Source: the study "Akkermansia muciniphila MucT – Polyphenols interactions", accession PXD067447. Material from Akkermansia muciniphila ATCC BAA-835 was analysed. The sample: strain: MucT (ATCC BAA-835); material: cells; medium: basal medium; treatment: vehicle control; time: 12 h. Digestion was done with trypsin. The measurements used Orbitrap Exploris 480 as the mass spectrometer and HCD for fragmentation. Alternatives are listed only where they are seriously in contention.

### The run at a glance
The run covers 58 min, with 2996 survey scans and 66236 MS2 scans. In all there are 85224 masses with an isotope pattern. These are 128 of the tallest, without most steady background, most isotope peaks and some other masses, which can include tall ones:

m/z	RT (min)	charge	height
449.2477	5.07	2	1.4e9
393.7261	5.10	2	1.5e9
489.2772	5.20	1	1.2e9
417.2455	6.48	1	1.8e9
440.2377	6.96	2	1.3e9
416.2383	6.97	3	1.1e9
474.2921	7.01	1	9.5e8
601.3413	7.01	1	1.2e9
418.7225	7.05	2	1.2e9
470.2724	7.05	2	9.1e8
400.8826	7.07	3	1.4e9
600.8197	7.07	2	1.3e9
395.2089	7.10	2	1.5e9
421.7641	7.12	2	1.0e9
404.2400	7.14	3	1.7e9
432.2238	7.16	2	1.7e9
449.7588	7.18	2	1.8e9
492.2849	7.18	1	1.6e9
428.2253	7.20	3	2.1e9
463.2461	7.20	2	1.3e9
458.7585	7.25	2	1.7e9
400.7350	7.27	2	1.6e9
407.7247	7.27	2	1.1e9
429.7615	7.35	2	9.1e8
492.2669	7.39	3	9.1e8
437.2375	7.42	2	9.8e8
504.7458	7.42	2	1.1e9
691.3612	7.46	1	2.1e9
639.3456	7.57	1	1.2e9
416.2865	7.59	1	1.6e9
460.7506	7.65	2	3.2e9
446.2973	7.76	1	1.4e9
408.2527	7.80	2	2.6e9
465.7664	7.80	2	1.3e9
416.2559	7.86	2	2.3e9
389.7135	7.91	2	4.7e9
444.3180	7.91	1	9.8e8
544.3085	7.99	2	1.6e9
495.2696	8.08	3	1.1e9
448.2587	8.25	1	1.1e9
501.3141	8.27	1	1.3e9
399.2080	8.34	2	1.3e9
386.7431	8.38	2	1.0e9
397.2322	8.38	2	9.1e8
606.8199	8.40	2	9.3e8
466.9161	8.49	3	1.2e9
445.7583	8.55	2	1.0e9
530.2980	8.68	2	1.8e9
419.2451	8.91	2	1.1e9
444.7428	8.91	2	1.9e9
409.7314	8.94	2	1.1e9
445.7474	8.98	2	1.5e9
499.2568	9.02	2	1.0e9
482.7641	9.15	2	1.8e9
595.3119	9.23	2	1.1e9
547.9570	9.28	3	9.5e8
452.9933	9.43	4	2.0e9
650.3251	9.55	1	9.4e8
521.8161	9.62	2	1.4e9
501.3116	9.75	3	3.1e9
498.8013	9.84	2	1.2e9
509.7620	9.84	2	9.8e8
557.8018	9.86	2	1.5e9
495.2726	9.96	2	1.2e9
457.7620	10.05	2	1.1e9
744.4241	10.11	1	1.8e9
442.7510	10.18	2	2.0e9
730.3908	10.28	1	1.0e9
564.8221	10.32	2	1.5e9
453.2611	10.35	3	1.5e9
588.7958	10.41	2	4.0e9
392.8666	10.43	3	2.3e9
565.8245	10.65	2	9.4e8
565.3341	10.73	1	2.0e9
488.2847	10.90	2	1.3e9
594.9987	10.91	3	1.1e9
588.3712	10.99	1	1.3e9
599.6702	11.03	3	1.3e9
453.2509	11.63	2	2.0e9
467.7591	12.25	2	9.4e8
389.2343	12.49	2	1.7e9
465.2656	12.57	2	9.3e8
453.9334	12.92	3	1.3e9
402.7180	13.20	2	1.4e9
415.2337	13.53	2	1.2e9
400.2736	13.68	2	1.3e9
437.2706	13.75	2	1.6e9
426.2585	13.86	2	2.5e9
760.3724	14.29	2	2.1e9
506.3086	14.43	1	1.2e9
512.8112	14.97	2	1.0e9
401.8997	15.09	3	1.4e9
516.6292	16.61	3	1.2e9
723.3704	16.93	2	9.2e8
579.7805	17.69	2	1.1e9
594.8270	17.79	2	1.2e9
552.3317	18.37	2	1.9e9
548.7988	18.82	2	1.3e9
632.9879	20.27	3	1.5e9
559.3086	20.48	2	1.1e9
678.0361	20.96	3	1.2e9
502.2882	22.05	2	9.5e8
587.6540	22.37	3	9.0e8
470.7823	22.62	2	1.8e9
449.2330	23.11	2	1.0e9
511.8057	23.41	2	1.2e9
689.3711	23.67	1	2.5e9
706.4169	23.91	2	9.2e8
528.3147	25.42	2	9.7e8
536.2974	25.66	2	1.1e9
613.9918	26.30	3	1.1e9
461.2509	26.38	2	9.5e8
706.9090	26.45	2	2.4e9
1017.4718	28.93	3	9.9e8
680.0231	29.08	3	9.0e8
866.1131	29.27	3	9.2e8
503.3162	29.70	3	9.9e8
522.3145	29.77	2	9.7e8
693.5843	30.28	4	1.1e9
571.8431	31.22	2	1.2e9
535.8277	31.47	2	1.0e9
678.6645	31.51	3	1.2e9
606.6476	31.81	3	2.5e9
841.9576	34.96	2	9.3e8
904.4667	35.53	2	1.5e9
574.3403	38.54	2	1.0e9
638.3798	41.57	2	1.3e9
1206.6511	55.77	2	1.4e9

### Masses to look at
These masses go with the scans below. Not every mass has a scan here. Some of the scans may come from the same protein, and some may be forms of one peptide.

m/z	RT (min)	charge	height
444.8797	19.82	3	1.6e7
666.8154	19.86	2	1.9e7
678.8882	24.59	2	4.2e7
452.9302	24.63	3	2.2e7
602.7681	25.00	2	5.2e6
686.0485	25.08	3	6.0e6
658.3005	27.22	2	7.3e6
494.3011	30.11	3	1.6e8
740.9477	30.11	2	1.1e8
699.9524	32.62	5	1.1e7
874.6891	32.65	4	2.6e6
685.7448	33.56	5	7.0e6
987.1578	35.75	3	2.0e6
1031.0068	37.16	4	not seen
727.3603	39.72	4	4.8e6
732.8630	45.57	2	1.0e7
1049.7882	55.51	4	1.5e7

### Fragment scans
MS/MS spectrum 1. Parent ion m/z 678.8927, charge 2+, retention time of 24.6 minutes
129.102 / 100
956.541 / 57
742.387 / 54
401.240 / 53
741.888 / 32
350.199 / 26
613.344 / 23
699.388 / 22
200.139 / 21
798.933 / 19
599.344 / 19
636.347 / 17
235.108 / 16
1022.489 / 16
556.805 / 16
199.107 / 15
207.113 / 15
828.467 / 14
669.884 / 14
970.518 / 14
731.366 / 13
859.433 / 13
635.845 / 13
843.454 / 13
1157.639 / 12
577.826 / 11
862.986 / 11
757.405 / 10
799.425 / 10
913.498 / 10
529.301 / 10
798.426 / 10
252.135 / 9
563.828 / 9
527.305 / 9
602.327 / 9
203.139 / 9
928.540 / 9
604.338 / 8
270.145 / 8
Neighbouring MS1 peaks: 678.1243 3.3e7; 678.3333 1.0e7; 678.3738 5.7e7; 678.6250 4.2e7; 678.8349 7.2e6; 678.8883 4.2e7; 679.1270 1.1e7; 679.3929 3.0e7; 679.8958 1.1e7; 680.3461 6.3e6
Best candidate: KASELGKEIPTAL, probability 99%
Fragment annotation: 203.139 y(2) | 401.240 y(4) | 1157.639 y(11) | 200.139 b(2) | 529.301 b(5) | 843.454 b(8) | 956.541 b(9) | 527.305 b(10)++ | 577.826 b(11)++ | 613.344 b(12)++ | 270.145 b(3)-NH3 | 604.338 b(12)-H2O++ | 669.884 prec-H2O++
Probable co-eluting peptide: SFVYQEGLEQR [z=2] - 235.108 b(2) | 602.327 y(5) | 731.366 y(6) | 859.433 y(7) | 1022.489 y(8)

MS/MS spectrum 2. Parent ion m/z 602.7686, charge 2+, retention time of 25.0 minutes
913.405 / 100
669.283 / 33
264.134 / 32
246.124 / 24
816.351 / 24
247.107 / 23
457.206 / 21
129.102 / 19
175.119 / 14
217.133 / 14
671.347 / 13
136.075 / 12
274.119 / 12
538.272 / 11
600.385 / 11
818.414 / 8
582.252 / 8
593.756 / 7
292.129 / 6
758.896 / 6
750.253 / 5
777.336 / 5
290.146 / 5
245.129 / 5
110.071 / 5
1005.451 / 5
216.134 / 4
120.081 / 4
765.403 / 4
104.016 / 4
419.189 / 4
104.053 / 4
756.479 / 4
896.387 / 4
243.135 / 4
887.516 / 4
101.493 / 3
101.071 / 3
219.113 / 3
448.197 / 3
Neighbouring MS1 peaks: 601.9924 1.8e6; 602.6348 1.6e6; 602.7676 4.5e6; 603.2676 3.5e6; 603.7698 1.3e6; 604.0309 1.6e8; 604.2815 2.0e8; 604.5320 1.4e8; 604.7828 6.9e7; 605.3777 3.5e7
Best candidate: QYPFSYEDR, probability 99%
Fragment annotation: 175.119 y(1) | 290.146 y(2) | 419.189 y(3) | 582.252 y(4) | 669.283 y(5) | 816.351 y(6) | 913.405 y(7) | 457.206 y(7)++ | 292.129 b(2) | 896.387 y(7)-NH3 | 448.197 y(7)-H2O++ | 274.119 b(2)-H2O | 101.071 a(1) | 264.134 a(2) | 593.756 prec-H2O++ | 217.133 internal PF-CO | 245.129 internal PF | 120.081 immonium F | 136.075 immonium Y

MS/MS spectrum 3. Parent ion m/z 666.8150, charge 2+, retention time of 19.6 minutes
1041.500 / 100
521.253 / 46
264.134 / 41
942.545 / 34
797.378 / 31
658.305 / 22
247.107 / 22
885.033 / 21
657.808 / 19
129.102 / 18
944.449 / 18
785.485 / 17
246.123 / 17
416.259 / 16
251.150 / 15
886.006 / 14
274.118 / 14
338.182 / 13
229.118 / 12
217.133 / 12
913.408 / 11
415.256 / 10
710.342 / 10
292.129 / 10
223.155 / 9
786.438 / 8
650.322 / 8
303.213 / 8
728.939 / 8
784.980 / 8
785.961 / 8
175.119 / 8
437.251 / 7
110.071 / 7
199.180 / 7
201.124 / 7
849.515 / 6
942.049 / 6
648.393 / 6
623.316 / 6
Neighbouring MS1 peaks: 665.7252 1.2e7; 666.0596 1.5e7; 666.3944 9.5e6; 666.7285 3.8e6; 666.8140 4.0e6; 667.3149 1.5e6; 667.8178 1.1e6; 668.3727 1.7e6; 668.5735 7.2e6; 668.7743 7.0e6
Relative to scan 2, the neutral mass is about 128.09 Da heavier. The peaks in common include that scan's b(2). Moved by the same mass: scan 2's y(1) to 303.213 (y(2) here), y(4) to 710.342 (y(5) here), y(5) to 797.378 (y(6) here), y(6) to 944.449 (y(7) here), y(7) to 1041.500 (y(8) here).
Best candidate: QYPFSYEDRK, probability 99%
Fragment annotation: 303.213 y(2) | 710.342 y(5) | 797.378 y(6) | 944.449 y(7) | 1041.500 y(8) | 521.253 y(8)++ | 292.129 b(2) | 129.102 y(1)-H2O | 274.118 b(2)-H2O | 264.134 a(2) | 657.808 prec-H2O++ | 658.305 prec-NH3++

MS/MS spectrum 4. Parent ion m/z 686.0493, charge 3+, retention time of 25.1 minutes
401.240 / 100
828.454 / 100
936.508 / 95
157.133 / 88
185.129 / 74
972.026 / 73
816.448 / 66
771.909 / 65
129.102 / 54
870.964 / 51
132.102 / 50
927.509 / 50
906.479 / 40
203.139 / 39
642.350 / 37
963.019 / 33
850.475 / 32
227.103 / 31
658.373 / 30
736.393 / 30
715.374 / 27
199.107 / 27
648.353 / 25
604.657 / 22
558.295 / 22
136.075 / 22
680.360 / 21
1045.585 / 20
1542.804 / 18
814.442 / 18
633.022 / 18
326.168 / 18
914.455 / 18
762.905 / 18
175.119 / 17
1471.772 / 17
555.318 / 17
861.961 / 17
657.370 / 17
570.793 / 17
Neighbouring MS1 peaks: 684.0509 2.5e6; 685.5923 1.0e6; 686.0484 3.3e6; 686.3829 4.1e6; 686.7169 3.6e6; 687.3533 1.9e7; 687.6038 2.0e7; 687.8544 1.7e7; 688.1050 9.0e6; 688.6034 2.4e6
Compared with scan 1, the neutral mass is about 699.36 Da heavier. The peaks in common include scan 1's y(2) and y(4). Moved by the same mass, divided by the ion's charge: that scan's b(8) to 1542.804 (b(16) here), b(11)++ to 927.509 (b(19)++ here), b(12)++ to 963.019 (b(20)++ here).
Best candidate: IAGDGSAKKASELGKEIPTAL, probability 90%
Fragment annotation: 132.102 y(1) | 203.139 y(2) | 401.240 y(4) | 936.508 y(19)++ | 972.026 y(20)++ | 648.353 y(20)+++ | 185.129 b(2) | 828.454 b(9) | 1542.804 b(16) | 771.909 b(16)++ | 927.509 b(19)++ | 963.019 b(20)++ | 762.905 b(16)-H2O++ | 157.133 a(2) | 199.107 internal PT

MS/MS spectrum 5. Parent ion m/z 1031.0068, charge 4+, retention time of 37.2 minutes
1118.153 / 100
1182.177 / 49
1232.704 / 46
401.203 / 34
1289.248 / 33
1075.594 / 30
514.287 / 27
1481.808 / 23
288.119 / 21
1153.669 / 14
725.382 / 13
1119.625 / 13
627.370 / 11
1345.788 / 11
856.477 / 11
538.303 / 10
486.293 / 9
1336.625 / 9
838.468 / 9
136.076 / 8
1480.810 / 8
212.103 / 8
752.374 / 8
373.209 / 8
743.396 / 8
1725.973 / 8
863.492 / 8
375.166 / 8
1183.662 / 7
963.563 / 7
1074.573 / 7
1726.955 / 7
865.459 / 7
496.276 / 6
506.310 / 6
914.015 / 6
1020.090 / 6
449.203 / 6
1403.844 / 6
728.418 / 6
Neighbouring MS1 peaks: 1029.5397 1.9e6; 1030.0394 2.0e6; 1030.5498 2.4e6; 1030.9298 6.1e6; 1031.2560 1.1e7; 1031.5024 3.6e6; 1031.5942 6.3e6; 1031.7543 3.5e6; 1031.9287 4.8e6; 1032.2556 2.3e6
Best candidate: AQTFLADPHDNYDPTHKTEDVIYPNYPLIC(pam)AGFGVK, probability 30%
Fragment annotation: 752.374 y(7) | 865.459 y(8) | 1075.594 y(10) | 538.303 y(10)++ | 725.382 y(13)++ | 1336.625 b(23)++ | 136.076 immonium Y

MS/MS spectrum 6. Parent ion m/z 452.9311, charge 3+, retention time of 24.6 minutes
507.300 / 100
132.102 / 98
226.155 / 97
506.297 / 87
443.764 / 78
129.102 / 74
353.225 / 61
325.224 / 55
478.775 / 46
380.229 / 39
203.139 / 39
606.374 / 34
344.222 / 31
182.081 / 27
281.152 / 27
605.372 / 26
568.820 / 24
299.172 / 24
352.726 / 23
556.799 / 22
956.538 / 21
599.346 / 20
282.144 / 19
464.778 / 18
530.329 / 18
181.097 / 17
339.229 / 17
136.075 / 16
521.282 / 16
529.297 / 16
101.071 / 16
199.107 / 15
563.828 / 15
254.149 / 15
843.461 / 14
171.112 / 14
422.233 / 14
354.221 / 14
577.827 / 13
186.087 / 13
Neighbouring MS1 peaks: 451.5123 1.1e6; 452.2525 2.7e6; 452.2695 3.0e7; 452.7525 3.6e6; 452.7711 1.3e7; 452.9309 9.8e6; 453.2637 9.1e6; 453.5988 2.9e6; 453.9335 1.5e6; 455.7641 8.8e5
Same neutral mass as scan 1, at another charge and at about the same time. Recurring here: scan 1's b(5), b(8), b(9), b(11)++ and y(2).
Best candidate: KASELGKEIPTAL, probability 90%
Fragment annotation: 132.102 y(1) | 203.139 y(2) | 529.297 b(5) | 843.461 b(8) | 422.233 b(8)++ | 956.538 b(9) | 478.775 b(9)++ | 577.827 b(11)++ | 568.820 b(11)-H2O++

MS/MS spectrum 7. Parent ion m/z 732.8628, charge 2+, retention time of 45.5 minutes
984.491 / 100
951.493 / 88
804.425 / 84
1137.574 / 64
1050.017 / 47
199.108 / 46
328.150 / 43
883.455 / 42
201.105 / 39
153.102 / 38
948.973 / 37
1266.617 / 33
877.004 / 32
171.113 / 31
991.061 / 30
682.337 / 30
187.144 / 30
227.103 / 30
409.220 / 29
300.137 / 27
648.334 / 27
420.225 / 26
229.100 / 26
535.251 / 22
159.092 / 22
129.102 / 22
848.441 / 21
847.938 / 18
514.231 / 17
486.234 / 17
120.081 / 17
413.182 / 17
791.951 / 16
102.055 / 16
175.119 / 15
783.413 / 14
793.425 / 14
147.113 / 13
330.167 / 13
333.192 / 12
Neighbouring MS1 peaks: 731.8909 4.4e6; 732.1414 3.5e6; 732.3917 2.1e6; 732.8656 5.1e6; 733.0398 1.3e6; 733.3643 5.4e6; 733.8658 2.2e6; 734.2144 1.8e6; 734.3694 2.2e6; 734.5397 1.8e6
Best candidate: TPEWFGVIDSWK, probability 99%
Fragment annotation: 147.113 y(1) | 333.192 y(2) | 420.225 y(3) | 535.251 y(4) | 648.334 y(5) | 804.425 y(7) | 951.493 y(8) | 1137.574 y(9) | 1266.617 y(10) | 682.337 y(11)++ | 199.108 b(2) | 328.150 b(3) | 514.231 b(4) | 129.102 y(1)-H2O | 171.113 a(2) | 486.234 a(4) | 227.103 internal PE | 413.182 internal PEW | 102.055 immonium E | 120.081 immonium F | 159.092 immonium W

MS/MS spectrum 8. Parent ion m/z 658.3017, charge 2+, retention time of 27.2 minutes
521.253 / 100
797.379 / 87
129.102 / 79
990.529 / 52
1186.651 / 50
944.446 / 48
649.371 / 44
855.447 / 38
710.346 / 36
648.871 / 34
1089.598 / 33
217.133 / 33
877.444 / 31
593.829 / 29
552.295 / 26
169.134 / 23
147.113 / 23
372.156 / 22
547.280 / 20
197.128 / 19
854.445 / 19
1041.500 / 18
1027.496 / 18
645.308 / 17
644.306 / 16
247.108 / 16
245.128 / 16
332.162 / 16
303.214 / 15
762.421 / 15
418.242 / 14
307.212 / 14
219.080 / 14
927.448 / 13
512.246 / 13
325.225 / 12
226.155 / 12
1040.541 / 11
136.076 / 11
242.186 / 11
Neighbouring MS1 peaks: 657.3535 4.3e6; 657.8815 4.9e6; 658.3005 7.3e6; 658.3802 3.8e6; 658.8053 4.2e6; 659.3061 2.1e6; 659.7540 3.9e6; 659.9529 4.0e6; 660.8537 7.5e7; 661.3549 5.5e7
Compared with scan 3, this peptide measures about 17.03 Da lighter. The peaks in common include that scan's y(2), y(5), y(6), y(7), y(8) and y(8)++.
Best candidate: (pyro)-QYPFSYEDRK, probability 99%
Fragment annotation: 147.113 y(1) | 303.214 y(2) | 418.242 y(3) | 547.280 y(4) | 710.346 y(5) | 797.379 y(6) | 944.446 y(7) | 1041.500 y(8) | 521.253 y(8)++ | 372.156 b(3) | 129.102 y(1)-H2O | 512.246 y(8)-H2O++ | 247.108 a(2) | 332.162 internal PFS | 136.076 immonium Y
Probable co-eluting peptide: KPVLDCIAASGLK [z=2] - 226.155 b(2) | 325.225 b(3) | 762.421 y(8) | 877.444 y(9) | 990.529 y(10) | 1089.598 y(11) | 1186.651 y(12)

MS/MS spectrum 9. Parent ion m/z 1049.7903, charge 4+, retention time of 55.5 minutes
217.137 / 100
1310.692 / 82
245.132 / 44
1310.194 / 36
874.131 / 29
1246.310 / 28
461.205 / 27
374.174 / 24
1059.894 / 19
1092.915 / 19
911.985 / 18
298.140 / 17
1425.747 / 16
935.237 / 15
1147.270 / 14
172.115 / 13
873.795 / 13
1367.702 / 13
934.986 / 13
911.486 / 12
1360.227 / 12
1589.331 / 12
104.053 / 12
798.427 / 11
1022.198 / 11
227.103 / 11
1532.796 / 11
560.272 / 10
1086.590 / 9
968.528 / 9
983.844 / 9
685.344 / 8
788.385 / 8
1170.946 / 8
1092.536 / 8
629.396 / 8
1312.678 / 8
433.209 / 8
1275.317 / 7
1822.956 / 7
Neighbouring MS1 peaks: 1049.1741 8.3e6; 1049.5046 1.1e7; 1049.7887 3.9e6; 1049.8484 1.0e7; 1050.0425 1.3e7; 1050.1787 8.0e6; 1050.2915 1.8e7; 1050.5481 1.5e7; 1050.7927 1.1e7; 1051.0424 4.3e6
Best candidate: MIESPEAYVLDVMVPHDVHVLPMILGGMSYKDVILER, probability 60%
Fragment annotation: 629.396 y(5) | 1310.692 y(11) | 1367.702 y(12) | 911.486 y(16)++ | 1310.194 y(23)++ | 873.795 y(23)+++ | 245.132 b(2) | 374.174 b(3) | 461.205 b(4) | 217.137 a(2) | 433.209 a(4) | 227.103 internal PE | 298.140 internal PEA | 560.272 internal PEAYV | 685.344 internal PHDVHV | 104.053 immonium M | 874.131 y(23)+++ isotope | 911.985 y(16)++ isotope

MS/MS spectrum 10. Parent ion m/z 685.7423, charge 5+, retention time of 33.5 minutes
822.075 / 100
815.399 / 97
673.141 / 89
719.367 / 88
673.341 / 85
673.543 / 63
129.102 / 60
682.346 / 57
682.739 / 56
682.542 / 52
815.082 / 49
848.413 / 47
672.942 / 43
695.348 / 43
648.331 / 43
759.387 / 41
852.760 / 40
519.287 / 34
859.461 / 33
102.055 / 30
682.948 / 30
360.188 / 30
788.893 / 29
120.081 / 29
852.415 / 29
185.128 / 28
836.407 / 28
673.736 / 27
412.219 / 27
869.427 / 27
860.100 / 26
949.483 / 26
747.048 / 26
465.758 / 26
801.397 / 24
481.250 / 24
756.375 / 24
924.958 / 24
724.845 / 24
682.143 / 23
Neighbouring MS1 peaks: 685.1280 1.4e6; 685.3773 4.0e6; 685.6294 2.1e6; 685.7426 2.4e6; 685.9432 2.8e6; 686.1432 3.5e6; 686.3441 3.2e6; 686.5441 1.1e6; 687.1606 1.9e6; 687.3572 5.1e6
Best candidate: QTADKDPIICTGVGQHQMFAAQFFKFDKPR, probability 60%
Fragment annotation: 949.483 y(15)++ | 747.048 y(19)+++ | 852.760 y(22)+++ | 869.427 b(8) | 852.415 b(8)-NH3 | 682.143 prec-H2O^5 | 682.346 prec-NH3^5 | 120.081 immonium F | 682.542 prec-NH3^5 isotope | 682.739 prec-NH3^5 2nd isotope

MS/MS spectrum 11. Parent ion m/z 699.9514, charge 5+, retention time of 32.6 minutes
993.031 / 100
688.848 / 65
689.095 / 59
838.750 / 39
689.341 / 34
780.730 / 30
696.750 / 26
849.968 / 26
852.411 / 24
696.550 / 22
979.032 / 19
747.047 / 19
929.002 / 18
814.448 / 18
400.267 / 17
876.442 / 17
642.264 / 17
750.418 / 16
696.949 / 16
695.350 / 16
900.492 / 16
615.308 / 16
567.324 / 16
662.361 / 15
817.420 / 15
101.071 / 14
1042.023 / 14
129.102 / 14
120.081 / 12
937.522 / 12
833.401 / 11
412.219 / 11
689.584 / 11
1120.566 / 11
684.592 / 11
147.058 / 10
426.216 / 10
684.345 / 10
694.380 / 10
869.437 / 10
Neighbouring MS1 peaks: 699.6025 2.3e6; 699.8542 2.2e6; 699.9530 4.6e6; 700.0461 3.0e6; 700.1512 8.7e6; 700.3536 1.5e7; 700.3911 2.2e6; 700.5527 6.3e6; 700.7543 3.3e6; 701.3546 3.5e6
Best candidate: QTADKDPIIC(pam)TGVGQHQMFAAQFFKFDKPR, probability 35%
Fragment annotation: 400.267 y(3) | 662.361 y(5) | 937.522 y(7) | 1042.023 y(17)++ | 747.047 y(19)+++ | 780.730 y(20)+++ | 838.750 y(21)+++ | 876.442 y(22)+++ | 869.437 b(8) | 852.411 b(8)-NH3 | 426.216 b(8)-H2O++ | 101.071 a(1) | 696.550 prec-NH3^5 | 120.081 immonium F | 696.750 prec-NH3^5 isotope | 696.949 prec-NH3^5 2nd isotope

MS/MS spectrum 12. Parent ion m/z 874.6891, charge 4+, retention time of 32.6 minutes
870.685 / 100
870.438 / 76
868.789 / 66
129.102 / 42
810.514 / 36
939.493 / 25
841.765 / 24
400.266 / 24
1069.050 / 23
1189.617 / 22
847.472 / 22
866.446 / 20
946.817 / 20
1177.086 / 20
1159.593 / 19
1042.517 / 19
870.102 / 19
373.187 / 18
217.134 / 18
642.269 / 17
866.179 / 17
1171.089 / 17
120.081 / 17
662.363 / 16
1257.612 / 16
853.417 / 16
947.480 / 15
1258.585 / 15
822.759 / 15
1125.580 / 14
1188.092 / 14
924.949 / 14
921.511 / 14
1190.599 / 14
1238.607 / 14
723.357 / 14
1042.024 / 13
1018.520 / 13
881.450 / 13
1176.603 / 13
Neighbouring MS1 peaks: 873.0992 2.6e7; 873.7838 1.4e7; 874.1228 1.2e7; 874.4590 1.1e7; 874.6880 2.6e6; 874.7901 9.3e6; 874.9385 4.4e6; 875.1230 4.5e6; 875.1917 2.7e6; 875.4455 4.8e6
Best candidate: QTADKDPIIC(pam)TGVGQHQMFAAQFFKFDKPR, probability 25%
Fragment annotation: 400.266 y(3) | 662.363 y(5) | 1042.024 y(17)++ | 1257.612 b(11) | 642.269 b(6)-NH3 | 870.438 prec-NH3++++ | 120.081 immonium F | 870.685 prec-NH3++++ isotope | 1042.517 y(17)++ isotope

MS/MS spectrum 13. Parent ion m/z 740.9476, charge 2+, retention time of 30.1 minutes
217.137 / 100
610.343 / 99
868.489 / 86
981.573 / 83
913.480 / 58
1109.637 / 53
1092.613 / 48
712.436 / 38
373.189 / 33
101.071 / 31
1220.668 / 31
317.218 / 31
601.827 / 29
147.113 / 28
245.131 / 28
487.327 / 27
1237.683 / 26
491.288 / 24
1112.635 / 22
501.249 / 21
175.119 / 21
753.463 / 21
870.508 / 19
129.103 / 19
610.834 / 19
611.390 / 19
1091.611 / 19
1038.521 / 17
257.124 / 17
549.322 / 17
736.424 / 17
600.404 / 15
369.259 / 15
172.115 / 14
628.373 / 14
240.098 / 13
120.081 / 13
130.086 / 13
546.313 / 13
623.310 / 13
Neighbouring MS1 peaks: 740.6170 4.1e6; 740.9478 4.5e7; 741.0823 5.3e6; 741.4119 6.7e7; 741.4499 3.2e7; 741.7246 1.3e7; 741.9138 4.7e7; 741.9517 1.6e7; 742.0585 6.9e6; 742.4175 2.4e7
Best candidate: VLRIEELPAAITR, probability 90%
Fragment annotation: 175.119 y(1) | 628.373 y(6) | 870.508 y(8) | 1112.635 y(10) | 369.259 b(3) | 611.390 b(5)

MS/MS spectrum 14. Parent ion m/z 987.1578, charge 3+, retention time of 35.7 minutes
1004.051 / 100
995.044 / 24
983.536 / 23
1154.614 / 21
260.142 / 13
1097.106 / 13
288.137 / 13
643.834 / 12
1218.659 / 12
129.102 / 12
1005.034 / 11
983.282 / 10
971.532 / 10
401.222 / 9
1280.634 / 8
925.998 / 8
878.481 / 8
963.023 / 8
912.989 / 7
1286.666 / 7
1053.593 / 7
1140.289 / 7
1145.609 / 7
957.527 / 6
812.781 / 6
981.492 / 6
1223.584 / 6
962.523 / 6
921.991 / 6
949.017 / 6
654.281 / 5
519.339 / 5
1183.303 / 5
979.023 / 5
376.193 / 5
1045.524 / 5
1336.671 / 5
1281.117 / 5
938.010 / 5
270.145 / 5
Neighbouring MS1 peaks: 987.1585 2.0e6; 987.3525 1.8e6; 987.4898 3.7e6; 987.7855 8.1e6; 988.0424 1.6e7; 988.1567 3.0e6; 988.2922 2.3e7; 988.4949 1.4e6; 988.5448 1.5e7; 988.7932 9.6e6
Best candidate: C(pam)IILNNQHLGMVVQWEDLKYDSNR, probability 40%
Fragment annotation: 376.193 y(3) | 654.281 y(5) | 1045.524 y(17)++ | 1223.584 y(20)++ | 1336.671 y(22)++ | 288.137 b(2) | 401.222 b(3) | 260.142 a(2) | 981.492 prec-NH3+++

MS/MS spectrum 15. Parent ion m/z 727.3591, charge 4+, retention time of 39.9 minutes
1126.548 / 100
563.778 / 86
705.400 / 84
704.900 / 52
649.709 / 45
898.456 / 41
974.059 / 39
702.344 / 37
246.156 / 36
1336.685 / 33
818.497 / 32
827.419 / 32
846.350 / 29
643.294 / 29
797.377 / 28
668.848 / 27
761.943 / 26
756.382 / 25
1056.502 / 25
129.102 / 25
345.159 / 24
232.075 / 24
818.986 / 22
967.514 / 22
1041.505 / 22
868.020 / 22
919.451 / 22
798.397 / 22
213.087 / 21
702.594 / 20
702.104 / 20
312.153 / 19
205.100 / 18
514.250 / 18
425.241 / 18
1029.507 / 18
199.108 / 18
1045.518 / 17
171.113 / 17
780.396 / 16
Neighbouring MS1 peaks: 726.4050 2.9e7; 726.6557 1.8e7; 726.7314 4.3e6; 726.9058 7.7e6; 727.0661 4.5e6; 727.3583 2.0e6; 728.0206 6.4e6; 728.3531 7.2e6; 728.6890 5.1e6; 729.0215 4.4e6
Best candidate: TPEWFGVIDSWKKQYPFSYEDRK, probability 60%
Fragment annotation: 797.377 y(6) | 1041.505 y(8) | 798.397 y(19)+++ | 199.108 b(2) | 1045.518 b(9) | 129.102 y(1)-H2O | 643.294 b(5)-H2O | 171.113 a(2)

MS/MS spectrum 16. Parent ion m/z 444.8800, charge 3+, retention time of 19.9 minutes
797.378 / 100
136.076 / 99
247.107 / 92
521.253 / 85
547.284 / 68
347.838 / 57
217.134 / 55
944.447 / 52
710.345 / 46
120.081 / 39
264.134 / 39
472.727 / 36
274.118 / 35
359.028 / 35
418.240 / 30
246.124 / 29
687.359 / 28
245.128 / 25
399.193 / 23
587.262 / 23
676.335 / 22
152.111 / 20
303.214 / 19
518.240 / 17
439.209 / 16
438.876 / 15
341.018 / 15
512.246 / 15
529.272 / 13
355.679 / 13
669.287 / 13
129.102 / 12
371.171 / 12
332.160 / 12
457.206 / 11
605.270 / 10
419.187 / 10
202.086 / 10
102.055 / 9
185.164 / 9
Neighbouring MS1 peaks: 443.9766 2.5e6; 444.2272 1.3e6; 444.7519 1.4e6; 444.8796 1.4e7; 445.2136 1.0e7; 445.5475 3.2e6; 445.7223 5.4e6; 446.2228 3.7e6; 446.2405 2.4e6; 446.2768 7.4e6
The same neutral mass as scan 3, in a different charge state and at about the same time. Shared peaks include that scan's y(2), y(5), y(6), y(7) and y(8)++.
Best candidate: QYPFSYEDRK, probability 99%
Fragment annotation: 303.214 y(2) | 152.111 y(2)++ | 418.240 y(3) | 547.284 y(4) | 710.345 y(5) | 355.679 y(5)++ | 797.378 y(6) | 399.193 y(6)++ | 944.447 y(7) | 472.727 y(7)++ | 521.253 y(8)++ | 347.838 y(8)+++ | 129.102 y(1)-H2O | 529.272 y(4)-H2O | 512.246 y(8)-H2O++ | 274.118 b(2)-H2O | 371.171 b(3)-H2O | 518.240 b(4)-H2O | 605.270 b(5)-H2O | 264.134 a(2) | 438.876 prec-H2O+++ | 217.134 internal PF-CO | 245.128 internal PF | 332.160 internal PFS | 102.055 immonium E | 120.081 immonium F | 136.076 immonium Y | 439.209 prec-H2O+++ isotope

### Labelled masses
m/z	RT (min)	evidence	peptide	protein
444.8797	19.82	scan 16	QYPFSYEDRK	Acetolactate synthase (B2UM25)
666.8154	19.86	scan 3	QYPFSYEDRK	Acetolactate synthase (B2UM25)
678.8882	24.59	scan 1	KASELGKEIPTAL	Acetolactate synthase (B2UM25)
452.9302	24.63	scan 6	KASELGKEIPTAL	Acetolactate synthase (B2UM25)
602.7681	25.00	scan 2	QYPFSYEDR	Acetolactate synthase (B2UM25)
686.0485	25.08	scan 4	IAGDGSAKKASELGKEIPTAL	Acetolactate synthase (B2UM25)
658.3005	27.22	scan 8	(pyro)-QYPFSYEDRK	Acetolactate synthase (B2UM25)
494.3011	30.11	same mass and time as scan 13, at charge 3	VLRIEELPAAITR	Acetolactate synthase (B2UM25)
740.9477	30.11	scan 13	VLRIEELPAAITR	Acetolactate synthase (B2UM25)
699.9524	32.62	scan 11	QTADKDPIIC(pam)TGVGQHQMFAAQFFKFDKPR (only a guess)	Acetolactate synthase (B2UM25), if the peptide is right
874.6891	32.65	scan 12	QTADKDPIIC(pam)TGVGQHQMFAAQFFKFDKPR (only a guess)	Acetolactate synthase (B2UM25), if the peptide is right
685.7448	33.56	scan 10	QTADKDPIICTGVGQHQMFAAQFFKFDKPR (uncertain)	Acetolactate synthase (B2UM25), if the peptide is right
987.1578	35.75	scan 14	C(pam)IILNNQHLGMVVQWEDLKYDSNR (only a guess)	Acetolactate synthase (B2UM25), if the peptide is right
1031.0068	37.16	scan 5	AQTFLADPHDNYDPTHKTEDVIYPNYPLIC(pam)AGFGVK (only a guess)	Acetolactate synthase (B2UM25), if the peptide is right
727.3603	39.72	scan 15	TPEWFGVIDSWKKQYPFSYEDRK (uncertain)	Acetolactate synthase (B2UM25), if the peptide is right
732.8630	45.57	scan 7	TPEWFGVIDSWK	Acetolactate synthase (B2UM25)
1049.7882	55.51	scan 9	MIESPEAYVLDVMVPHDVHVLPMILGGMSYKDVILER (uncertain)	Acetolactate synthase (B2UM25), if the peptide is right

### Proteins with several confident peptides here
- Scans 1, 2, 3, 4, 6, 7, 8, 13 and 16: 6 peptides of Acetolactate synthase (Amuc_1650, B2UM25). These scans cover residues 360-371, 373-382, 547-559 and 597-617 of its 617 residues. Scans 5, 9, 10, 11, 12, 14 and 15 may belong here too.